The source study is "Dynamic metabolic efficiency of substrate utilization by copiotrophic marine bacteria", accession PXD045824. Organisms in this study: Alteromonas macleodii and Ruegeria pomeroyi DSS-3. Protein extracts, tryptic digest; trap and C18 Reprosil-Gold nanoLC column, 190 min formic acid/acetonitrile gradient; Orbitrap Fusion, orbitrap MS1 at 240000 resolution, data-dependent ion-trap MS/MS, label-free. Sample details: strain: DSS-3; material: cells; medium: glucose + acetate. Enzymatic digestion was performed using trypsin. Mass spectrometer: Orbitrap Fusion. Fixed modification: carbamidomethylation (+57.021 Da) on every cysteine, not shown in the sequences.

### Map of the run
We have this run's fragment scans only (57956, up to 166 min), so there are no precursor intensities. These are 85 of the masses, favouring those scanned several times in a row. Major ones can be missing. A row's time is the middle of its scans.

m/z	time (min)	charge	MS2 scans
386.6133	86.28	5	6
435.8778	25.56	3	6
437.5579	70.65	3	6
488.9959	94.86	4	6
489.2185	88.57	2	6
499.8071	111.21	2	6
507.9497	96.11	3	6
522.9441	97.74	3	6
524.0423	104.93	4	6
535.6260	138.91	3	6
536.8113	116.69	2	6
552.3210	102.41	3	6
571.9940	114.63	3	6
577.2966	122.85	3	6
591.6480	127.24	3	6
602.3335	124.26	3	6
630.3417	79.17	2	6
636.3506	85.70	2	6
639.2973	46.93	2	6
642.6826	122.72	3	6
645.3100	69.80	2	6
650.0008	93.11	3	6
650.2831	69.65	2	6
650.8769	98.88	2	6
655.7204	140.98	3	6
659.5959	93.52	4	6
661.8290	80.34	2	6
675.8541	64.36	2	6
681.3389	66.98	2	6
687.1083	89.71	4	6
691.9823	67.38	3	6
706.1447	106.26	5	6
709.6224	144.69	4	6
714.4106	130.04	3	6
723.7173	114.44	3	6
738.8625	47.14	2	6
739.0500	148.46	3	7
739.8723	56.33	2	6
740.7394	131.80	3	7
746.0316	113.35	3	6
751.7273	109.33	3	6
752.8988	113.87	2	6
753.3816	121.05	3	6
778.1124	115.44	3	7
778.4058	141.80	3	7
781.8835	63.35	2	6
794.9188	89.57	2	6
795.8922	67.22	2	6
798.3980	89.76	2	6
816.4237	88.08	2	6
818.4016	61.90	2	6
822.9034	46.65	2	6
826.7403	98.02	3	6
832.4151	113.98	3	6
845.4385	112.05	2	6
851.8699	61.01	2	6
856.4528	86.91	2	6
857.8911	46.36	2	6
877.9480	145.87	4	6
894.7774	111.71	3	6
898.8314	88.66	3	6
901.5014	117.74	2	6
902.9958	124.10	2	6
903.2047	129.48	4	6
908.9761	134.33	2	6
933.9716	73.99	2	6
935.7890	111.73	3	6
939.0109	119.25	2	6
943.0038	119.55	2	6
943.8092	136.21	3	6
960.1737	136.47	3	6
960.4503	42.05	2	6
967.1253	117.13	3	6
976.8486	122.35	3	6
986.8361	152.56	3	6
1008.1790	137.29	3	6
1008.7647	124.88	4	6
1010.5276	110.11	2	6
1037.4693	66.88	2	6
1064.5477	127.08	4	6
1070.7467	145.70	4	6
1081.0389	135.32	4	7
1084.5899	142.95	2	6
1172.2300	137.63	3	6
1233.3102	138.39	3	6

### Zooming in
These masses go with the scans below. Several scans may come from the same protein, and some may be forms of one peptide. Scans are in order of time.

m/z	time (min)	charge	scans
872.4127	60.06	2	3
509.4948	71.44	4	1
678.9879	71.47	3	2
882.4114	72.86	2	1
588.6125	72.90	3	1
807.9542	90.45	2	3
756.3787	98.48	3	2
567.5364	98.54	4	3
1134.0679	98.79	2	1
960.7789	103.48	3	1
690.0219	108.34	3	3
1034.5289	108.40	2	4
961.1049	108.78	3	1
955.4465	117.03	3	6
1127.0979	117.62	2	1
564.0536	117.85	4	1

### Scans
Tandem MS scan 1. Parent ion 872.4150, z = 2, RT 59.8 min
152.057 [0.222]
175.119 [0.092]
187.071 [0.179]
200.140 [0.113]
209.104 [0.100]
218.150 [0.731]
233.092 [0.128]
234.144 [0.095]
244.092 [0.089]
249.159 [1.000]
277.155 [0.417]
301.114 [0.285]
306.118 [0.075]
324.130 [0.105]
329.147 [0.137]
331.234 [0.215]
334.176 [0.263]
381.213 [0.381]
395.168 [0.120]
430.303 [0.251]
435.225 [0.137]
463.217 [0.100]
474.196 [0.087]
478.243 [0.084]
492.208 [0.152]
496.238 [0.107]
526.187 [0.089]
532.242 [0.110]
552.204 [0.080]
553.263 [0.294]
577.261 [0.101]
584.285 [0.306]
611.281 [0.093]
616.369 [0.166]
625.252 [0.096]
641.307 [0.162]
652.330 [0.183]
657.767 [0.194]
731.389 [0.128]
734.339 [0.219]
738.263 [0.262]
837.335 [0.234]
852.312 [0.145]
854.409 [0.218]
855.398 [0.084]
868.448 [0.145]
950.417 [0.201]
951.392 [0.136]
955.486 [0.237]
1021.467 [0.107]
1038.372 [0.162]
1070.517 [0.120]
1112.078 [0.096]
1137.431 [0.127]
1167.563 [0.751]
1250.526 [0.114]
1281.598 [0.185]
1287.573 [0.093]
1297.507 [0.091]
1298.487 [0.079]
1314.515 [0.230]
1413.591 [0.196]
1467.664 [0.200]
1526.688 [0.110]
Putative IDs:
* YLGENPDSHDADVIAK | 0.99
Fragment ions: 187.07 int. GE, 200.14 y2-H2O, 218.15 y2, 244.09 int. EN, 249.16 a2, 277.16 b2, 301.11 int. GEN, 324.13 int. HDA, 331.23 y3, 334.18 b3, 430.30 y4, 435.23 a4, 463.22 b4, 478.24 y9^2, 552.20 int. PDSHD, 577.26 b5, 584.29 y11^2, 616.37 y6, 641.31 y12^2, 657.77 b12^2, 731.39 y7, 734.34 y14^2, 868.45 y8, 955.49 y9, 1070.52 y10, 1167.56 y11, 1281.60 y12, 1297.51 b12-NH3, 1314.52 b12, 1413.59 b13, 1467.66 y14, 1526.69 b14

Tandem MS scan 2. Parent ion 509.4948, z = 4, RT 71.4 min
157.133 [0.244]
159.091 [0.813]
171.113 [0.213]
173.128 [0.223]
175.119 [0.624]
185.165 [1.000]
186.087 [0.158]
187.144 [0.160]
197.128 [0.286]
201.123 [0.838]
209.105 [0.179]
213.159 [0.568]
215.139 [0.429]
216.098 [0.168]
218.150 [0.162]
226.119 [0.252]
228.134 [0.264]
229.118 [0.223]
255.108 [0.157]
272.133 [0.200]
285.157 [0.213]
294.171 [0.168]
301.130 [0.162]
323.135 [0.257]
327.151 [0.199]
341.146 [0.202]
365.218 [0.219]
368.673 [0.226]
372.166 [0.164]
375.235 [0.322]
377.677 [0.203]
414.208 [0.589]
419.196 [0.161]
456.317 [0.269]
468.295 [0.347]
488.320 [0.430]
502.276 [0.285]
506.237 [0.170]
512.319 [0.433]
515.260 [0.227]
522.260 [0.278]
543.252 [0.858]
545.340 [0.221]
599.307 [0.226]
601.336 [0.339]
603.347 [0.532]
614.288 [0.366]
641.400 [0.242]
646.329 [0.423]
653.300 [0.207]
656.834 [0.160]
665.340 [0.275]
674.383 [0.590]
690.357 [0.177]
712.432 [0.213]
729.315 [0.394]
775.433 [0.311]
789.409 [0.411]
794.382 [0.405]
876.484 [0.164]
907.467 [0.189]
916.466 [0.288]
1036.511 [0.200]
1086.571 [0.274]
Putative IDs:
* DRAAEADNGVEIEYHAFK | 0.99
Fragment ions: 255.11 b2-NH3, 272.13 b2, 365.22 y3, 372.17 int. YHA, 414.21 b4, 502.28 y4, 515.26 a5, 543.25 b5, 614.29 b6, 665.34 y5, 729.32 b7, 794.38 y6, 907.47 y7, 1036.51 y8

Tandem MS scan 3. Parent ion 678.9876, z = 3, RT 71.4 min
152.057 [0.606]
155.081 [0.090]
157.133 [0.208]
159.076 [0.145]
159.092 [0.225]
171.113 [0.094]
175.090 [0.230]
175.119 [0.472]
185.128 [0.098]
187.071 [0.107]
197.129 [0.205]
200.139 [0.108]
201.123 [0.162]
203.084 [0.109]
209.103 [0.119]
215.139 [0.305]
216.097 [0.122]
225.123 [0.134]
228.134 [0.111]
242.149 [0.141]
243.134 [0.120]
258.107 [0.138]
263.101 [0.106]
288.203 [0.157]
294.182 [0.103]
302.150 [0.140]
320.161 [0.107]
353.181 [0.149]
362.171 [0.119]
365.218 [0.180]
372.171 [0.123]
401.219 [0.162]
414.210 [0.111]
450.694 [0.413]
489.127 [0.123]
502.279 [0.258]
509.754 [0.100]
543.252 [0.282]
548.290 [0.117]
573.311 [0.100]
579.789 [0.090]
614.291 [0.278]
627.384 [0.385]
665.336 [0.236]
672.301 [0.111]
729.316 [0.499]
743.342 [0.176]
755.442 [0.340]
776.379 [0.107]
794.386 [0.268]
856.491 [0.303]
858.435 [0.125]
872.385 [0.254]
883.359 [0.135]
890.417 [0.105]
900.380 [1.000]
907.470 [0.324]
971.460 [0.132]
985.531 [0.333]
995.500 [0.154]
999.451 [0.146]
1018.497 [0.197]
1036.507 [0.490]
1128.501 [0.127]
Same neutral mass as scan 2, at another charge and at about the same time. Shared peaks include scan 2's b6, b7, y3, y4, y5, y6, y7 and y8.
Putative IDs:
* DRAAEADNGVEIEYHAFK | 0.99
Fragment ions: 159.08 int. AD-CO, 187.07 int. AD, 209.10 int. HA, 243.13 y4-NH3^2, 294.18 y2, 365.22 y3, 414.21 b4, 450.69 b9^2, 502.28 y4, 509.75 y8-H2O^2, 543.25 b5, 614.29 b6, 665.34 y5, 729.32 b7, 776.38 y6-H2O, 794.39 y6, 872.39 a9, 883.36 b9-NH3, 900.38 b9, 907.47 y7, 971.46 a10, 999.45 b10, 1018.50 y8-H2O, 1036.51 y8, 1128.50 b11
Probable second peptide in the scan: ELQETGAPIEIR, 2+, precursor 678.36. Ions: 175.12 y1, 288.20 y2, 627.38 y5, 755.44 y7, 856.49 y8, 985.53 y9

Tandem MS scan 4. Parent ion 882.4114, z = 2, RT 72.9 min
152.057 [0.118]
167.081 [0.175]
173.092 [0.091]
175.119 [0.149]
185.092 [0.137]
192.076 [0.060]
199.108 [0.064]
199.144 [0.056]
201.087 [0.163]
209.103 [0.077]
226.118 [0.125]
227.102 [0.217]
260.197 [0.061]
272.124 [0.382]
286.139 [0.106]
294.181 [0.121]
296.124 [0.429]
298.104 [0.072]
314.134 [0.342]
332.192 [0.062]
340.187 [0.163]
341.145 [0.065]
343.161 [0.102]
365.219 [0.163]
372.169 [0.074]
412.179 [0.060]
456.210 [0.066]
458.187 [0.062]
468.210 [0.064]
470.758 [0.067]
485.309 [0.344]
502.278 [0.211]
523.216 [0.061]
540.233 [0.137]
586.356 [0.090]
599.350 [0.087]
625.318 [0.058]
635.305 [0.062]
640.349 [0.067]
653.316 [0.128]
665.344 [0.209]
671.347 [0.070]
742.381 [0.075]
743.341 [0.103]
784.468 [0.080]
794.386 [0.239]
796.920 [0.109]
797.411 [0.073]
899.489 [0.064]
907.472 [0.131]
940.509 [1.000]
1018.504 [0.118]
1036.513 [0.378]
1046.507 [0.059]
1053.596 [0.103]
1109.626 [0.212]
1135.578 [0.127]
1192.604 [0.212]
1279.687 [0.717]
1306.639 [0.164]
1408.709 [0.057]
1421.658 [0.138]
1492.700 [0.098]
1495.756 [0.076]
Compared with scan 3, the neutral mass is about 271.13 Da lighter. The peaks in common include scan 3's y2, y3, y4, y5, y6, y7 and y8. Shifted by that mass: scan 3's b5 to 272.12 (b3 here), b6 to 343.16 (b4 here), b7 to 458.19 (b5 here).
Putative IDs:
* AAEADNGVEIEYHAFK | 0.99
Fragment ions: 272.12 b3, 286.14 int. GVE, 294.18 y2, 343.16 b4, 365.22 y3, 372.17 int. YHA, 458.19 b5, 502.28 y4, 665.34 y5, 794.39 y6, 907.47 y7, 1018.50 y8-H2O, 1036.51 y8, 1135.58 y9, 1192.60 y10, 1306.64 y11, 1421.66 y12, 1492.70 y13
Probable second peptide in the scan: VVDGLGNPIDGKGPINAK, 2+, precursor 882.49. Ions: 199.14 b2, 332.19 y3, 599.35 y6, 784.47 y8, 899.49 y9, 1109.63 y11

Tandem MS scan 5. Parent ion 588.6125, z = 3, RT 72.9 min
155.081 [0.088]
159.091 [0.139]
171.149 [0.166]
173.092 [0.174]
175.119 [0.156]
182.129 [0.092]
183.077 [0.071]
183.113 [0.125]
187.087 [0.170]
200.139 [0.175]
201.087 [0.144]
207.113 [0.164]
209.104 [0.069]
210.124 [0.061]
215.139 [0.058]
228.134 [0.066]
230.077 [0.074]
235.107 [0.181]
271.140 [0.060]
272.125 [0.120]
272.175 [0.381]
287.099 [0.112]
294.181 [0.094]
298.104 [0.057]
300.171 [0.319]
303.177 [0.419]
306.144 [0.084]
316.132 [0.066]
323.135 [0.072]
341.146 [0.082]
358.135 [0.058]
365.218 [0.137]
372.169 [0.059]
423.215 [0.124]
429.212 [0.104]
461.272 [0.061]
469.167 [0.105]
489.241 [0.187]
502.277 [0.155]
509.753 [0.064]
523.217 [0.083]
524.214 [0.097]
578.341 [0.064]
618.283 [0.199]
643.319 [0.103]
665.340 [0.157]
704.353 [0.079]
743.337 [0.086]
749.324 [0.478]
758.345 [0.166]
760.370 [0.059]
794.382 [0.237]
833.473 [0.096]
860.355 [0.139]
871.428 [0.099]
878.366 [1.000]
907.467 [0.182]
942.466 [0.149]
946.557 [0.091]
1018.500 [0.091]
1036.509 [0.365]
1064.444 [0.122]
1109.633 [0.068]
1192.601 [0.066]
Same neutral mass as scan 4, in a different charge state and at about the same time. The peaks in common include that scan's y2, y3, y4, y5, y6, y7, y8 and y10.
Putative IDs:
* AAEADNGVEIEYHAFK | 0.98
Fragment ions: 183.11 y3^2, 272.13 b3, 294.18 y2, 365.22 y3, 502.28 y4, 509.75 y8-H2O^2, 665.34 y5, 794.38 y6, 907.47 y7, 1018.50 y8-H2O, 1036.51 y8, 1192.60 y10
Probable second peptide in the scan: YAAIDYAAYR, 2+, precursor 588.79. Ions: 175.12 y1, 235.11 b2, 306.14 b3, 643.32 y5, 758.35 y6, 871.43 y7, 942.47 y8

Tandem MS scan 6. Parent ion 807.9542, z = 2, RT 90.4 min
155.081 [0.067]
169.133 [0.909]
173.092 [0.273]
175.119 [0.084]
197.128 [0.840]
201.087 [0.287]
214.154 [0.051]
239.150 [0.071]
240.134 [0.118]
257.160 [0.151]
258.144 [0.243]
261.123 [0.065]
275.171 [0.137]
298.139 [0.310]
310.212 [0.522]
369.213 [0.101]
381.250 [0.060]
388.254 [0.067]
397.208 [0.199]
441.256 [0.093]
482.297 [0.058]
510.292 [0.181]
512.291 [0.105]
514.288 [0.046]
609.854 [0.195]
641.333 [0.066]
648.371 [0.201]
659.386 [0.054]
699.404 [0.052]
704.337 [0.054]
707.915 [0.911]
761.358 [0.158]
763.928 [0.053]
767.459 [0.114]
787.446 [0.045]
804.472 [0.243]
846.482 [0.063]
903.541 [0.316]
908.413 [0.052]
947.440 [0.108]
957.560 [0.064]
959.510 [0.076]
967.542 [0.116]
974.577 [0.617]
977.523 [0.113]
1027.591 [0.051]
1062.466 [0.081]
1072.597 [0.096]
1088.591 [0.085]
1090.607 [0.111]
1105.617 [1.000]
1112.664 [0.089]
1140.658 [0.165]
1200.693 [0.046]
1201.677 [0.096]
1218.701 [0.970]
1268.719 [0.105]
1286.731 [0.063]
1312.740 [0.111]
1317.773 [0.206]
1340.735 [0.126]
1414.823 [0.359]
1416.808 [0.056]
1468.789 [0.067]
Putative IDs:
* AEPVLMAVRPYIQK | 0.99
Fragment ions: 169.13 int. PV-CO, 173.09 a2, 197.13 int. PV, 201.09 b2, 257.16 y2-H2O, 258.14 y2-NH3, 261.12 int. PY, 275.17 y2, 298.14 b3, 310.21 int. PVL, 369.21 a4, 388.25 y3, 397.21 b4, 441.26 int. PVLM, 482.30 a5, 510.29 b5, 512.29 int. PVLMA, 609.85 y10^2, 641.33 b6, 648.37 y5, 659.39 y11^2, 699.40 y12-NH3^2, 707.92 y12^2, 763.93 y13-NH3^2, 787.45 y6-NH3, 804.47 y6, 903.54 y7, 967.54 b9, 974.58 y8, 1088.59 y9-NH3, 1105.62 y9, 1201.68 y10-NH3, 1218.70 y10, 1312.74 a12, 1317.77 y11, 1340.74 b12, 1414.82 y12, 1468.79 b13

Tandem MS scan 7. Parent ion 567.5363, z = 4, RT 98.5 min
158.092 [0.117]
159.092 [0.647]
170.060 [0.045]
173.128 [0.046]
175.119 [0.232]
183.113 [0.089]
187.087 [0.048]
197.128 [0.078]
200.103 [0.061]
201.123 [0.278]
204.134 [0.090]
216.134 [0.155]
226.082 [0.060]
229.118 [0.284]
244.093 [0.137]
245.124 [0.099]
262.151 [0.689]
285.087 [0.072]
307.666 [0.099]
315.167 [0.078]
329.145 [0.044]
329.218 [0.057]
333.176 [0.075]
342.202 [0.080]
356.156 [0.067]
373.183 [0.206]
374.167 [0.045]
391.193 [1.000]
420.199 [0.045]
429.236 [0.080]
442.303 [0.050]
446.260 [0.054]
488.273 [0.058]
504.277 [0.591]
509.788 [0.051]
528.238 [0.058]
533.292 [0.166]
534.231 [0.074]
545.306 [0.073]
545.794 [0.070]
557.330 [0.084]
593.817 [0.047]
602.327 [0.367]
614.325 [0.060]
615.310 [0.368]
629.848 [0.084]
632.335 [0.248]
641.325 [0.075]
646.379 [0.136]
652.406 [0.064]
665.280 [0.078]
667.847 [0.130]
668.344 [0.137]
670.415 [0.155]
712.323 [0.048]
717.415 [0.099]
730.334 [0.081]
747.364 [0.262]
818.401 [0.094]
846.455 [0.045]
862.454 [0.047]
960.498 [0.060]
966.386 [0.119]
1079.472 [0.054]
Putative IDs:
* LDLSKLPNHANMWDQIESR | 0.99
Fragment ions: 158.09 y1-NH3, 159.09 imm. W, 175.12 y1, 201.12 a2, 216.13 int. SK, 229.12 b2, 244.09 int. DQ, 245.12 y2-NH3, 262.15 y2, 307.67 y5-H2O^2, 329.22 int. LSK, 342.20 b3, 373.18 y3-H2O, 374.17 y3-NH3, 391.19 y3, 420.20 int. PNHA, 429.24 b4, 442.30 int. LSKL, 504.28 y4, 509.79 b9^2, 545.31 b10^2, 557.33 b5, 593.82 b11-NH3^2, 602.33 b11^2, 614.33 y5-H2O, 615.31 y5-NH3, 632.34 y5, 652.41 b6-H2O, 665.28 int. PNHANM, 667.85 b12^2, 668.34 b12^2+i, 670.42 b6, 730.33 y6-NH3, 747.36 y6, 818.40 b14^2

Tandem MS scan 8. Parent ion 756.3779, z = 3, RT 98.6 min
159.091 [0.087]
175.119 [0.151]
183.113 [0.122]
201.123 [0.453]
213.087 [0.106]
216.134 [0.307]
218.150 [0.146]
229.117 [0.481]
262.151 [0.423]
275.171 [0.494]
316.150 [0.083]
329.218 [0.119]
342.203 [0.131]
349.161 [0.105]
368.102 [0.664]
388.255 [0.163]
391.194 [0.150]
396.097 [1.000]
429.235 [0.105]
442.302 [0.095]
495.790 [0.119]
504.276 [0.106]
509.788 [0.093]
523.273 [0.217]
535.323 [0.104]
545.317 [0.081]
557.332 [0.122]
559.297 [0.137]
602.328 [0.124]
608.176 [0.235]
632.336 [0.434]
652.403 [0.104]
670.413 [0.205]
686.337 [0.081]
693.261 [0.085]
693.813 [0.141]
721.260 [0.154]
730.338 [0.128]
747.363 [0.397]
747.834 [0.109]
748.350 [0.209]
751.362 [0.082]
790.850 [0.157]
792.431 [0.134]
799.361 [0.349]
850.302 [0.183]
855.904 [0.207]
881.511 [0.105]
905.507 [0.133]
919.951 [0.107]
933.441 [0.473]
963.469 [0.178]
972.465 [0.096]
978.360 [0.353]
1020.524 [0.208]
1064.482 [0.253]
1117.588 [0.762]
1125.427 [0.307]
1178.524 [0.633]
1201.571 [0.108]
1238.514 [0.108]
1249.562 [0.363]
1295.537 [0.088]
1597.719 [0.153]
The same neutral mass as scan 7, at another charge and at about the same time. Recurring here: scan 7's b9^2, b11^2, y1, y2, y3, y4, y5 and y6.
Putative IDs:
* LDLSKLPNHANMWDQIESR | 0.99
Fragment ions: 159.09 imm. W, 175.12 y1, 201.12 a2, 216.13 int. SK, 229.12 b2, 262.15 y2, 316.15 int. DLS, 329.22 int. LSK, 342.20 b3, 349.16 int. PNH, 391.19 y3, 429.24 b4, 442.30 int. LSKL, 504.28 y4, 509.79 b9^2, 557.33 b5, 602.33 b11^2, 632.34 y5, 652.40 b6-H2O, 670.41 b6, 693.81 y11^2, 730.34 y6-NH3, 747.36 y6, 790.85 y13-NH3^2, 799.36 y13^2, 855.90 y14^2, 881.51 b8, 919.95 y15^2, 933.44 y7, 963.47 y16^2, 1064.48 y8, 1178.52 y9, 1249.56 y10, 1597.72 y13

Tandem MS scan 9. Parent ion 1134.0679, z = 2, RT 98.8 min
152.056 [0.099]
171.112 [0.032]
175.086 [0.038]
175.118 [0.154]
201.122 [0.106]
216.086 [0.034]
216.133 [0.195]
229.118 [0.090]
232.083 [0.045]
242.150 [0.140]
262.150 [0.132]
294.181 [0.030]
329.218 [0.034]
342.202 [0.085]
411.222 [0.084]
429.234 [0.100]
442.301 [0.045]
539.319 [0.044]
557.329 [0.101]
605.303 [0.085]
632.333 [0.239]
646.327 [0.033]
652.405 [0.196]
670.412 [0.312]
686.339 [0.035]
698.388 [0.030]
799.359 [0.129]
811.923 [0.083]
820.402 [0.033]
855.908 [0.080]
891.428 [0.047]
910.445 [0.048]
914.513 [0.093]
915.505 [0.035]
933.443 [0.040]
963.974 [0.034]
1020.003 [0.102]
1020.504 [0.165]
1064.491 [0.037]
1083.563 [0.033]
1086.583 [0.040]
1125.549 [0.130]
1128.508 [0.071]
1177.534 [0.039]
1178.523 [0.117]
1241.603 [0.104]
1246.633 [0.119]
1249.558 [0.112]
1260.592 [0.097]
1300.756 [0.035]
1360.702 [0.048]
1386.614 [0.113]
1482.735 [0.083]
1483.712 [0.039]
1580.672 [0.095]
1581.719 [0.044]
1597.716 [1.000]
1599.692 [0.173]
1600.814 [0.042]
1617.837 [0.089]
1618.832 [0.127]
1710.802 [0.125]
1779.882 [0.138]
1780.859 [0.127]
The same neutral mass as scan 7, in a different charge state and at about the same time. Recurring here: scan 7's b2, b3, b4, b5, b6, y1, y2 and y5.
Putative IDs:
* LDLSKLPNHANMWDQIESR | 0.99
Fragment ions: 175.12 y1, 201.12 a2, 216.13 int. SK, 229.12 b2, 242.15 int. QI, 262.15 y2, 329.22 int. LSK, 342.20 b3, 411.22 b4-H2O, 429.23 b4, 442.30 int. LSKL, 539.32 b5-H2O, 557.33 b5, 632.33 y5, 652.41 b6-H2O, 670.41 b6, 799.36 y13^2, 855.91 y14^2, 933.44 y7, 1020.00 y17^2, 1020.50 y17^2+i, 1064.49 y8, 1125.55 prec-NH3^2, 1178.52 y9, 1249.56 y10, 1386.61 y11, 1580.67 y13-NH3, 1597.72 y13, 1710.80 y14

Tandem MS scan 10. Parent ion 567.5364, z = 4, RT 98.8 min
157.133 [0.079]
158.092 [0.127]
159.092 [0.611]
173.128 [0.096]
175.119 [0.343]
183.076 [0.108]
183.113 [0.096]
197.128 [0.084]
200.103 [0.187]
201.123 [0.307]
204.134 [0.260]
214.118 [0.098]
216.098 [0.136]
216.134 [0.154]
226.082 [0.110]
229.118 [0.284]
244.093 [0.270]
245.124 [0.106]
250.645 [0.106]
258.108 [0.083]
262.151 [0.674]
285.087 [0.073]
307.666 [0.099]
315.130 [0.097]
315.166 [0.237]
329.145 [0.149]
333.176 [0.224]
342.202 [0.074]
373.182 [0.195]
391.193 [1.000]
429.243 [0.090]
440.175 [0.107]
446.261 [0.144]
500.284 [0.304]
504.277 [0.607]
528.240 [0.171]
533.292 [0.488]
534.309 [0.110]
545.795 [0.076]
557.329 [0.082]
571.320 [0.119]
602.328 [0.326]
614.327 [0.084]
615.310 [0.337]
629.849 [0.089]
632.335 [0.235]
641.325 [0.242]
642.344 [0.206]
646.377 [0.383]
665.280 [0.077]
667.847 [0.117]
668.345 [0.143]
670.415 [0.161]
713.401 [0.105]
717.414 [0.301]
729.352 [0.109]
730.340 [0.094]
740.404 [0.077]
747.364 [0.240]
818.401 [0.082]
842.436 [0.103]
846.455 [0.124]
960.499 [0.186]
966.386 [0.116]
The same precursor as scan 7 and at about the same time. The peaks in common include that scan's b12^2, b14^2, y1, y2, y3, y4, y5 and y6.
Putative IDs:
* LDLSKLPNHANMWDQIESR | 0.99
Fragment ions: 158.09 y1-NH3, 159.09 imm. W, 175.12 y1, 201.12 a2, 216.10 int. DQ-CO, 216.13 int. SK, 229.12 b2, 244.09 int. DQ, 245.12 y2-NH3, 262.15 y2, 307.67 y5-H2O^2, 342.20 b3, 373.18 y3-H2O, 391.19 y3, 504.28 y4, 557.33 b5, 602.33 b11^2, 614.33 y5-H2O, 615.31 y5-NH3, 632.34 y5, 665.28 int. PNHANM, 667.85 b12^2, 668.35 b12^2+i, 670.42 b6, 729.35 y6-H2O, 730.34 y6-NH3, 747.36 y6, 818.40 b14^2

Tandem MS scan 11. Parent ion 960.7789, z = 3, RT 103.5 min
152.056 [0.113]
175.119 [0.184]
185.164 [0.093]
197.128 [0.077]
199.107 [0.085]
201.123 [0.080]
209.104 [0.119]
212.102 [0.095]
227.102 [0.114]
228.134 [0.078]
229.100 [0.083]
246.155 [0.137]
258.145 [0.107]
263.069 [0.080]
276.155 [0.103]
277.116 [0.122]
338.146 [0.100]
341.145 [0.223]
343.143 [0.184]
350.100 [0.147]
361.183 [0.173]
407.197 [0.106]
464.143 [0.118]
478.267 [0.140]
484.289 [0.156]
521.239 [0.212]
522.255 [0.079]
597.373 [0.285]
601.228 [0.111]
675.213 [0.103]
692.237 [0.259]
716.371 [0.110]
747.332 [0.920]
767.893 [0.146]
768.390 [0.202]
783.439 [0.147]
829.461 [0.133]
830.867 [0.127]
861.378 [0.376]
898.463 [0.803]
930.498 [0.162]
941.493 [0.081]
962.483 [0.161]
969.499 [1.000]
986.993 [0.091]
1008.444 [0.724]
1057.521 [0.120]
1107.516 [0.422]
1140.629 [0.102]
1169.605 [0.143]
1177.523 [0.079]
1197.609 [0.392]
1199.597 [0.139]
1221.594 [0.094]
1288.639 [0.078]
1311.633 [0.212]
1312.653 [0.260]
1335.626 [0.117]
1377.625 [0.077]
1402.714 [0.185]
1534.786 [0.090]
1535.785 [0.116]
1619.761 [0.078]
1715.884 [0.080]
Putative IDs:
* VREVLGEDAPMNSM(ox)DLVFNPENMEK | 0.98
Fragment ions: 199.11 int. PE-CO, 212.10 int. NP, 227.10 int. PE, 229.10 int. PM, 258.15 y2-H2O, 263.07 int. M(ox)D, 276.16 y2, 341.15 int. NPE, 343.14 int. PMN, 350.10 int. SM(ox)D, 407.20 y3, 464.14 int. NSM(ox)D, 484.29 b4, 521.24 y4, 597.37 b5, 601.23 int. PENME, 692.24 int. PMNSM(ox)D, 747.33 y6, 783.44 b7, 830.87 b15^2, 861.38 y7, 898.46 b8, 969.50 b9, 1008.44 y8, 1107.52 y9, 1169.61 a11, 1197.61 b11, 1311.63 b12, 1335.63 y11

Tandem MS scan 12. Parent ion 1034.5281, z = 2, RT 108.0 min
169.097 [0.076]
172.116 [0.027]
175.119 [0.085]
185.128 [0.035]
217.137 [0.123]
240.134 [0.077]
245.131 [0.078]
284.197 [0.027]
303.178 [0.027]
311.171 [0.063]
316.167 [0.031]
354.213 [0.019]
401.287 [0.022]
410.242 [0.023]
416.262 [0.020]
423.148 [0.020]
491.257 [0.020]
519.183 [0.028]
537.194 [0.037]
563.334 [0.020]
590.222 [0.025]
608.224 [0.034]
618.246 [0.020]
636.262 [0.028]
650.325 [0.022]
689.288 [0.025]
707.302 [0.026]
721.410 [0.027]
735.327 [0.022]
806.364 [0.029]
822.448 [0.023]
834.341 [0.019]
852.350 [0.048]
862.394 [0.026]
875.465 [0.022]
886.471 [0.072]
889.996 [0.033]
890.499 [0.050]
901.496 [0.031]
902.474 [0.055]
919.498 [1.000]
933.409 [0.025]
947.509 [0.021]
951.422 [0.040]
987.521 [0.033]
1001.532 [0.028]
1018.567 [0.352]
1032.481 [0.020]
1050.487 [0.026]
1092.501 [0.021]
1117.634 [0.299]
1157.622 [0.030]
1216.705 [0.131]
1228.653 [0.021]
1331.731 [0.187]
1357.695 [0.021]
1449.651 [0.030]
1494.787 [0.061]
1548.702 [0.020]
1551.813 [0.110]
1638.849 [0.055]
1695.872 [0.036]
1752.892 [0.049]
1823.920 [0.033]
Putative IDs:
* MLAGGSGYDVVVPTGTFLQR | 0.99
Fragment ions: 175.12 y1, 185.13 int. LA, 217.14 a2, 245.13 b2, 303.18 y2, 316.17 b3, 416.26 y3, 423.15 int. SGYD, 563.33 y4, 822.45 y7, 834.34 b9-H2O, 852.35 b9, 901.50 y8-H2O, 902.47 y8-NH3, 919.50 y8, 933.41 b10-H2O, 951.42 b10, 1001.53 y9-NH3, 1018.57 y9, 1032.48 b11-H2O, 1050.49 b11, 1117.63 y10, 1216.71 y11, 1331.73 y12, 1494.79 y13, 1551.81 y14, 1638.85 y15, 1695.87 y16, 1752.89 y17, 1823.92 y18

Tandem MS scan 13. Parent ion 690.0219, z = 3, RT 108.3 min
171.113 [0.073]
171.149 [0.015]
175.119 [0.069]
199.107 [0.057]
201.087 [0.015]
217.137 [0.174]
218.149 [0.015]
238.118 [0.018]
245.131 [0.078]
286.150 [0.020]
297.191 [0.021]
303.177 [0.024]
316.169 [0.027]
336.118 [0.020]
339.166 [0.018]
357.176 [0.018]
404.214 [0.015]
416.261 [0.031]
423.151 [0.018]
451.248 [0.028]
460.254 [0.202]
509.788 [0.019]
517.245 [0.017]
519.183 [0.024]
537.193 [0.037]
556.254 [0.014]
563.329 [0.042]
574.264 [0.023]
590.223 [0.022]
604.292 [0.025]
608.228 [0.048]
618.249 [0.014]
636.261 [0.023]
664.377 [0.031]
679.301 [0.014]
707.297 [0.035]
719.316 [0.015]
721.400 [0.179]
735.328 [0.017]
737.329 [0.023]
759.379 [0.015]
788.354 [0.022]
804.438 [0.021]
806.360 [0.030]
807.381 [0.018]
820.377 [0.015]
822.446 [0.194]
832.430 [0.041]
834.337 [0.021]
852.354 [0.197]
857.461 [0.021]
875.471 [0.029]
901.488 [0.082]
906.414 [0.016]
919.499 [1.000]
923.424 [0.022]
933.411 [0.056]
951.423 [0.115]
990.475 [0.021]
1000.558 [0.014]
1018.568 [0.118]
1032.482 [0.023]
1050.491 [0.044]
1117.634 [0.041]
Same neutral mass as scan 12, in a different charge state and at about the same time. Recurring here: that scan's y1, y2, y3, y4, y7, y8, y9 and y10.
Putative IDs:
* MLAGGSGYDVVVPTGTFLQR | 0.99
Fragment ions: 171.11 int. PT-CO, 175.12 y1, 199.11 int. PT, 217.14 a2, 245.13 b2, 286.15 y2-NH3, 303.18 y2, 316.17 b3, 336.12 int. GYD, 357.18 int. PTGT, 416.26 y3, 423.15 int. SGYD, 451.25 y8-H2O^2, 460.25 y8^2, 509.79 y9^2, 517.25 b6, 556.25 b7-H2O, 563.33 y4, 574.26 b7, 664.38 y5, 719.32 b8-H2O, 721.40 y6, 737.33 b8, 804.44 y7-H2O, 822.45 y7, 834.34 b9-H2O, 852.35 b9, 901.49 y8-H2O, 919.50 y8, 923.42 a10, 933.41 b10-H2O, 951.42 b10, 1000.56 y9-H2O, 1018.57 y9, 1032.48 b11-H2O, 1050.49 b11, 1117.63 y10

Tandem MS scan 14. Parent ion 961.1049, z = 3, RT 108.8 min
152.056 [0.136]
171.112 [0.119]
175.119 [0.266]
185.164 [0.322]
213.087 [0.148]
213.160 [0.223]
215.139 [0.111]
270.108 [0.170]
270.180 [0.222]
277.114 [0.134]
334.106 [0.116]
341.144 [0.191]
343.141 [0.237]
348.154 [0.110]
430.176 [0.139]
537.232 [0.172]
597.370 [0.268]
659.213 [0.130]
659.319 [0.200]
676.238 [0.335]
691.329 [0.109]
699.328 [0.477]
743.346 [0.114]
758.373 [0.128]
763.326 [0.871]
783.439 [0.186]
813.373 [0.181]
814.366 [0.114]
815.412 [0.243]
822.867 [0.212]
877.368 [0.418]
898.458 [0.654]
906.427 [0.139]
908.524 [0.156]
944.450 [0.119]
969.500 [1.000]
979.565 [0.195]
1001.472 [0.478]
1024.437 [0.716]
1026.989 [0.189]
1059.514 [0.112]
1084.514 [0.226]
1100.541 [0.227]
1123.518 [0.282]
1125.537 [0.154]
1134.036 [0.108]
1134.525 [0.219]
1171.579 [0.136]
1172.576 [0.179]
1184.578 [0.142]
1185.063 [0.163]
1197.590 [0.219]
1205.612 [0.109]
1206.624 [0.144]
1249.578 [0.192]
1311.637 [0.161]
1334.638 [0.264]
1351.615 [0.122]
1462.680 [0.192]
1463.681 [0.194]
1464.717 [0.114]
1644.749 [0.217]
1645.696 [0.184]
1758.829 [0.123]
Putative IDs:
* VREVLGEDAPMNSMDLVFNPENM(ox)EK isolated at M+1 | 0.80
* VREVLGEDAPMN(deam)SMDLVFNPENM(ox)EK | 0.05
A deamidated peptide is hard to tell from a heavier isotope of the unmodified one.
Fragment ions for the leading candidate: 171.11 int. LG, 185.16 int. VL-CO, 213.16 int. VL, 270.18 int. VLG, 334.11 int. SMD, 341.14 int. NPE, 343.14 int. PMN, 430.18 y7-H2O^2, 537.23 y4, 597.37 b5, 676.24 int. PMNSMD, 691.33 b13-NH3^2, 699.33 y6-CH4SO, 763.33 y6, 783.44 b7, 813.37 y7-CH4SO, 814.37 b15-NH3^2, 822.87 b15^2, 877.37 y7, 898.46 b8, 969.50 b9, 1024.44 y8, 1059.51 b19^2, 1123.52 y9, 1197.59 b11, 1311.64 b12, 1351.62 y11, 1644.75 b15

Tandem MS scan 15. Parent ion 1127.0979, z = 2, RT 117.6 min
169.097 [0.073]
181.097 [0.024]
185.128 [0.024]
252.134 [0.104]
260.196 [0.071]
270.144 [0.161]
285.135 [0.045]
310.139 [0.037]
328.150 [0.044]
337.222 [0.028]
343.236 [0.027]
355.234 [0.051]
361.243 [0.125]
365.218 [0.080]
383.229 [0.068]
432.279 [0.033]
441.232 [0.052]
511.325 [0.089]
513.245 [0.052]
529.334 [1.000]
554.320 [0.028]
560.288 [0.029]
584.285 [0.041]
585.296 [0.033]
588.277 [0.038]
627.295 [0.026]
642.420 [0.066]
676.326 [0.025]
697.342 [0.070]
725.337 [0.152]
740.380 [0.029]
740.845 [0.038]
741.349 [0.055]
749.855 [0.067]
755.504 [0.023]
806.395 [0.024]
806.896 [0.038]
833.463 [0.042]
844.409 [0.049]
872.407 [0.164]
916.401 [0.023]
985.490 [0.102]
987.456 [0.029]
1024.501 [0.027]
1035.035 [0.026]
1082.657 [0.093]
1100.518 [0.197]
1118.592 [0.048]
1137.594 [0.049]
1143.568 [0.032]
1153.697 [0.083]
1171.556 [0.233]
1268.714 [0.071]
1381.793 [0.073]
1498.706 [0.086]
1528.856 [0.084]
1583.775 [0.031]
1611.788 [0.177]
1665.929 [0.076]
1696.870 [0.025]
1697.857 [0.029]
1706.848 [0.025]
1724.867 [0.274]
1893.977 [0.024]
Putative IDs:
* LASCGVHFLDAPTELIPATLK | 0.99
Fragment ions: 169.10 int. AP, 185.13 b2, 252.13 int. APT-H2O, 260.20 y2, 270.14 int. APT, 285.14 int. HF, 310.14 int. PTE-H2O, 328.15 int. PTE, 343.24 y3-H2O, 361.24 y3, 383.23 int. IPAT, 432.28 y4, 441.23 int. PTEL, 511.33 y5-H2O, 513.25 int. HFLD, 529.33 y5, 554.32 int. PTELI, 560.29 a6, 588.28 b6, 642.42 y6, 676.33 b13-H2O^2, 697.34 a7, 725.34 b7, 740.85 b14-H2O^2, 741.35 b14-H2O^2+i, 749.86 b14^2, 755.50 y7, 806.40 b15^2, 806.90 b15^2+i, 833.46 y15^2, 844.41 a8, 872.41 b8, 985.49 b9, 1035.04 y19^2, 1082.66 y10, 1100.52 b10, 1118.59 prec-NH3^2, 1143.57 a11, 1153.70 y11, 1171.56 b11, 1268.71 y12, 1381.79 y13, 1498.71 b14, 1528.86 y14, 1611.79 b15, 1665.93 y15, 1696.87 a16, 1706.85 b16-H2O, 1724.87 b16

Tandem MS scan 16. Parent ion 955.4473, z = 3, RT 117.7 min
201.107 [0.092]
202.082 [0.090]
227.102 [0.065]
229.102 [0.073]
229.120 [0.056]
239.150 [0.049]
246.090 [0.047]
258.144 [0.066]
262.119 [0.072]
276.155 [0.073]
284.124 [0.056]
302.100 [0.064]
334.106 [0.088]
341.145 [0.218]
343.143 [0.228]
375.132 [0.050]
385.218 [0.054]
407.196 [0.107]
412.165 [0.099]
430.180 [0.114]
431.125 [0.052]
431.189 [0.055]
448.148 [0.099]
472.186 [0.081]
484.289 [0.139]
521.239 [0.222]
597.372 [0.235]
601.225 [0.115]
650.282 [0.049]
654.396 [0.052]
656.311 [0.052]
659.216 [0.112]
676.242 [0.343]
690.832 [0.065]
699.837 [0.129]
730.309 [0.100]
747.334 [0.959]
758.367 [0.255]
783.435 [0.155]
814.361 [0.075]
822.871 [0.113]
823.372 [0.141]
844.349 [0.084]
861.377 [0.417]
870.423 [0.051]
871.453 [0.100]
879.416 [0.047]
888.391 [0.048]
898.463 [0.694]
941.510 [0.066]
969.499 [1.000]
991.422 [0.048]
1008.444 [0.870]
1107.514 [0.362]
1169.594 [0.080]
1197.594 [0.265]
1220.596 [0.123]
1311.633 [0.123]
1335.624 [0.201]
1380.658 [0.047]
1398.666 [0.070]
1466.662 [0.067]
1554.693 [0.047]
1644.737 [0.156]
Against scan 11, this peptide measures about 15.99 Da lighter. Shared peaks include scan 11's y2, y3, y4, y6, y7, y8, y9 and y11. Moved by the same mass, divided by the ion's charge: scan 11's b15^2 to 822.87.
Putative IDs:
* VREVLGEDAPMNSMDLVFNPENMEK | 0.99
Fragment ions: 201.11 int. PM-CO, 202.08 int. NS, 227.10 int. PE, 229.10 int. PM, 229.12 int. EV, 239.15 b2-NH3, 246.09 int. MN, 258.14 y2-H2O, 262.12 int. FN, 276.16 y2, 284.12 int. DAP, 302.10 int. GED, 334.11 int. SMD, 341.15 int. NPE, 343.14 int. PMN, 375.13 int. ENM, 385.22 b3, 407.20 y3, 431.19 y7^2, 448.15 int. NSMD, 472.19 int. PENM, 484.29 b4, 521.24 y4, 597.37 b5, 601.23 int. PENME, 650.28 y5, 654.40 b6, 676.24 int. PMNSMD, 690.83 b13-H2O^2, 699.84 b13^2, 730.31 y6-NH3, 747.33 y6, 783.44 b7, 814.36 b15-NH3^2, 822.87 b15^2, 823.37 b15^2+i, 844.35 y7-NH3, 861.38 y7, 879.42 b16^2, 898.46 b8, 941.51 a9, 969.50 b9, 991.42 y8-NH3, 1008.44 y8, 1107.51 y9, 1169.59 a11, 1197.59 b11, 1220.60 y10, 1311.63 b12, 1335.62 y11, 1380.66 b13-H2O, 1398.67 b13, 1466.66 y12, 1644.74 b15

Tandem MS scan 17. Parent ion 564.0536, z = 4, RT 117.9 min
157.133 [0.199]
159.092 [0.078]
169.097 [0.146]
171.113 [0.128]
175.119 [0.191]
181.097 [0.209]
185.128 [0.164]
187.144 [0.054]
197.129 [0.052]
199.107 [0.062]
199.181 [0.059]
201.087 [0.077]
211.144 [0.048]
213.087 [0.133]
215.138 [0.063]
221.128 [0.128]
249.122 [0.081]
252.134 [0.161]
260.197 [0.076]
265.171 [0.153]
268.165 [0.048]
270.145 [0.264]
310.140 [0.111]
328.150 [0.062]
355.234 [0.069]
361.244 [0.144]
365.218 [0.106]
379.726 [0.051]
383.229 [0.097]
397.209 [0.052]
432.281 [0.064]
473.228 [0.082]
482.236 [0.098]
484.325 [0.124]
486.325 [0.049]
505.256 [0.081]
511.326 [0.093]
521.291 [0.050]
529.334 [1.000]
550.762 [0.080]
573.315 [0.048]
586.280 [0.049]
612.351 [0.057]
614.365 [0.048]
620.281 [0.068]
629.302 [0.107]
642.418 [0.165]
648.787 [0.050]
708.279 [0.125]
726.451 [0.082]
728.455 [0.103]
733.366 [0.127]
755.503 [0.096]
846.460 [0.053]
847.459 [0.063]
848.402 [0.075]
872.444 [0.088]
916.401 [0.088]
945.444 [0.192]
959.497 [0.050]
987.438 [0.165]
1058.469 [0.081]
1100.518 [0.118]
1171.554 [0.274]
The same neutral mass as scan 15, at another charge and at about the same time. Recurring here: that scan's b10, b11, y2, y3, y4, y5, y6 and y7.
Putative IDs:
* LASCGVHFLDAPTELIPATLK | 0.90
Fragment ions: 157.13 a2, 185.13 b2, 252.13 int. APT-H2O, 260.20 y2, 265.17 y5^2, 270.15 int. APT, 310.14 int. PTE-H2O, 328.15 int. PTE, 361.24 y3, 383.23 int. IPAT, 397.21 int. LDAP, 432.28 y4, 511.33 y5-H2O, 529.33 y5, 550.76 b10^2, 586.28 b11^2, 642.42 y6, 755.50 y7, 1100.52 b10, 1171.55 b11

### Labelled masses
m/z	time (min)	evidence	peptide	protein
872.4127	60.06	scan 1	YLGENPDSHDADVIAK	potF
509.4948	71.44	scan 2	DRAAEADNGVEIEYHAFK	potF
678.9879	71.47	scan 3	DRAAEADNGVEIEYHAFK	potF
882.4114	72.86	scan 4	AAEADNGVEIEYHAFK	potF
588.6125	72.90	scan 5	AAEADNGVEIEYHAFK	potF
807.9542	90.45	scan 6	AEPVLMAVRPYIQK	potF
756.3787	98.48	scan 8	LDLSKLPNHANMWDQIESR	potF
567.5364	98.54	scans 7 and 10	LDLSKLPNHANMWDQIESR	potF
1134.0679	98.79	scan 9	LDLSKLPNHANMWDQIESR	potF
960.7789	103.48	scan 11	VREVLGEDAPMNSM(ox)DLVFNPENMEK	potF
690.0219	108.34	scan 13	MLAGGSGYDVVVPTGTFLQR	potF
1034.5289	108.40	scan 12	MLAGGSGYDVVVPTGTFLQR	potF
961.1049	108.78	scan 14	VREVLGEDAPMNSMDLVFNPENM(ox)EK isolated at M+1 (uncertain)	potF
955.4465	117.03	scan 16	VREVLGEDAPMNSMDLVFNPENMEK	potF
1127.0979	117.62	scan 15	LASCGVHFLDAPTELIPATLK	potF
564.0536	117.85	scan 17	LASCGVHFLDAPTELIPATLK	potF

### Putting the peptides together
- Scans 1, 2, 3, 4, 5, 6, 7, 8, 9, 10, 11, 12, 13, 14, 15, 16 and 17: 8 peptides of Putrescine-binding periplasmic protein (potF, Q5LMU3). These scans cover residues 64-83, 93-111, 139-214 and 244-261 of its 361 residues.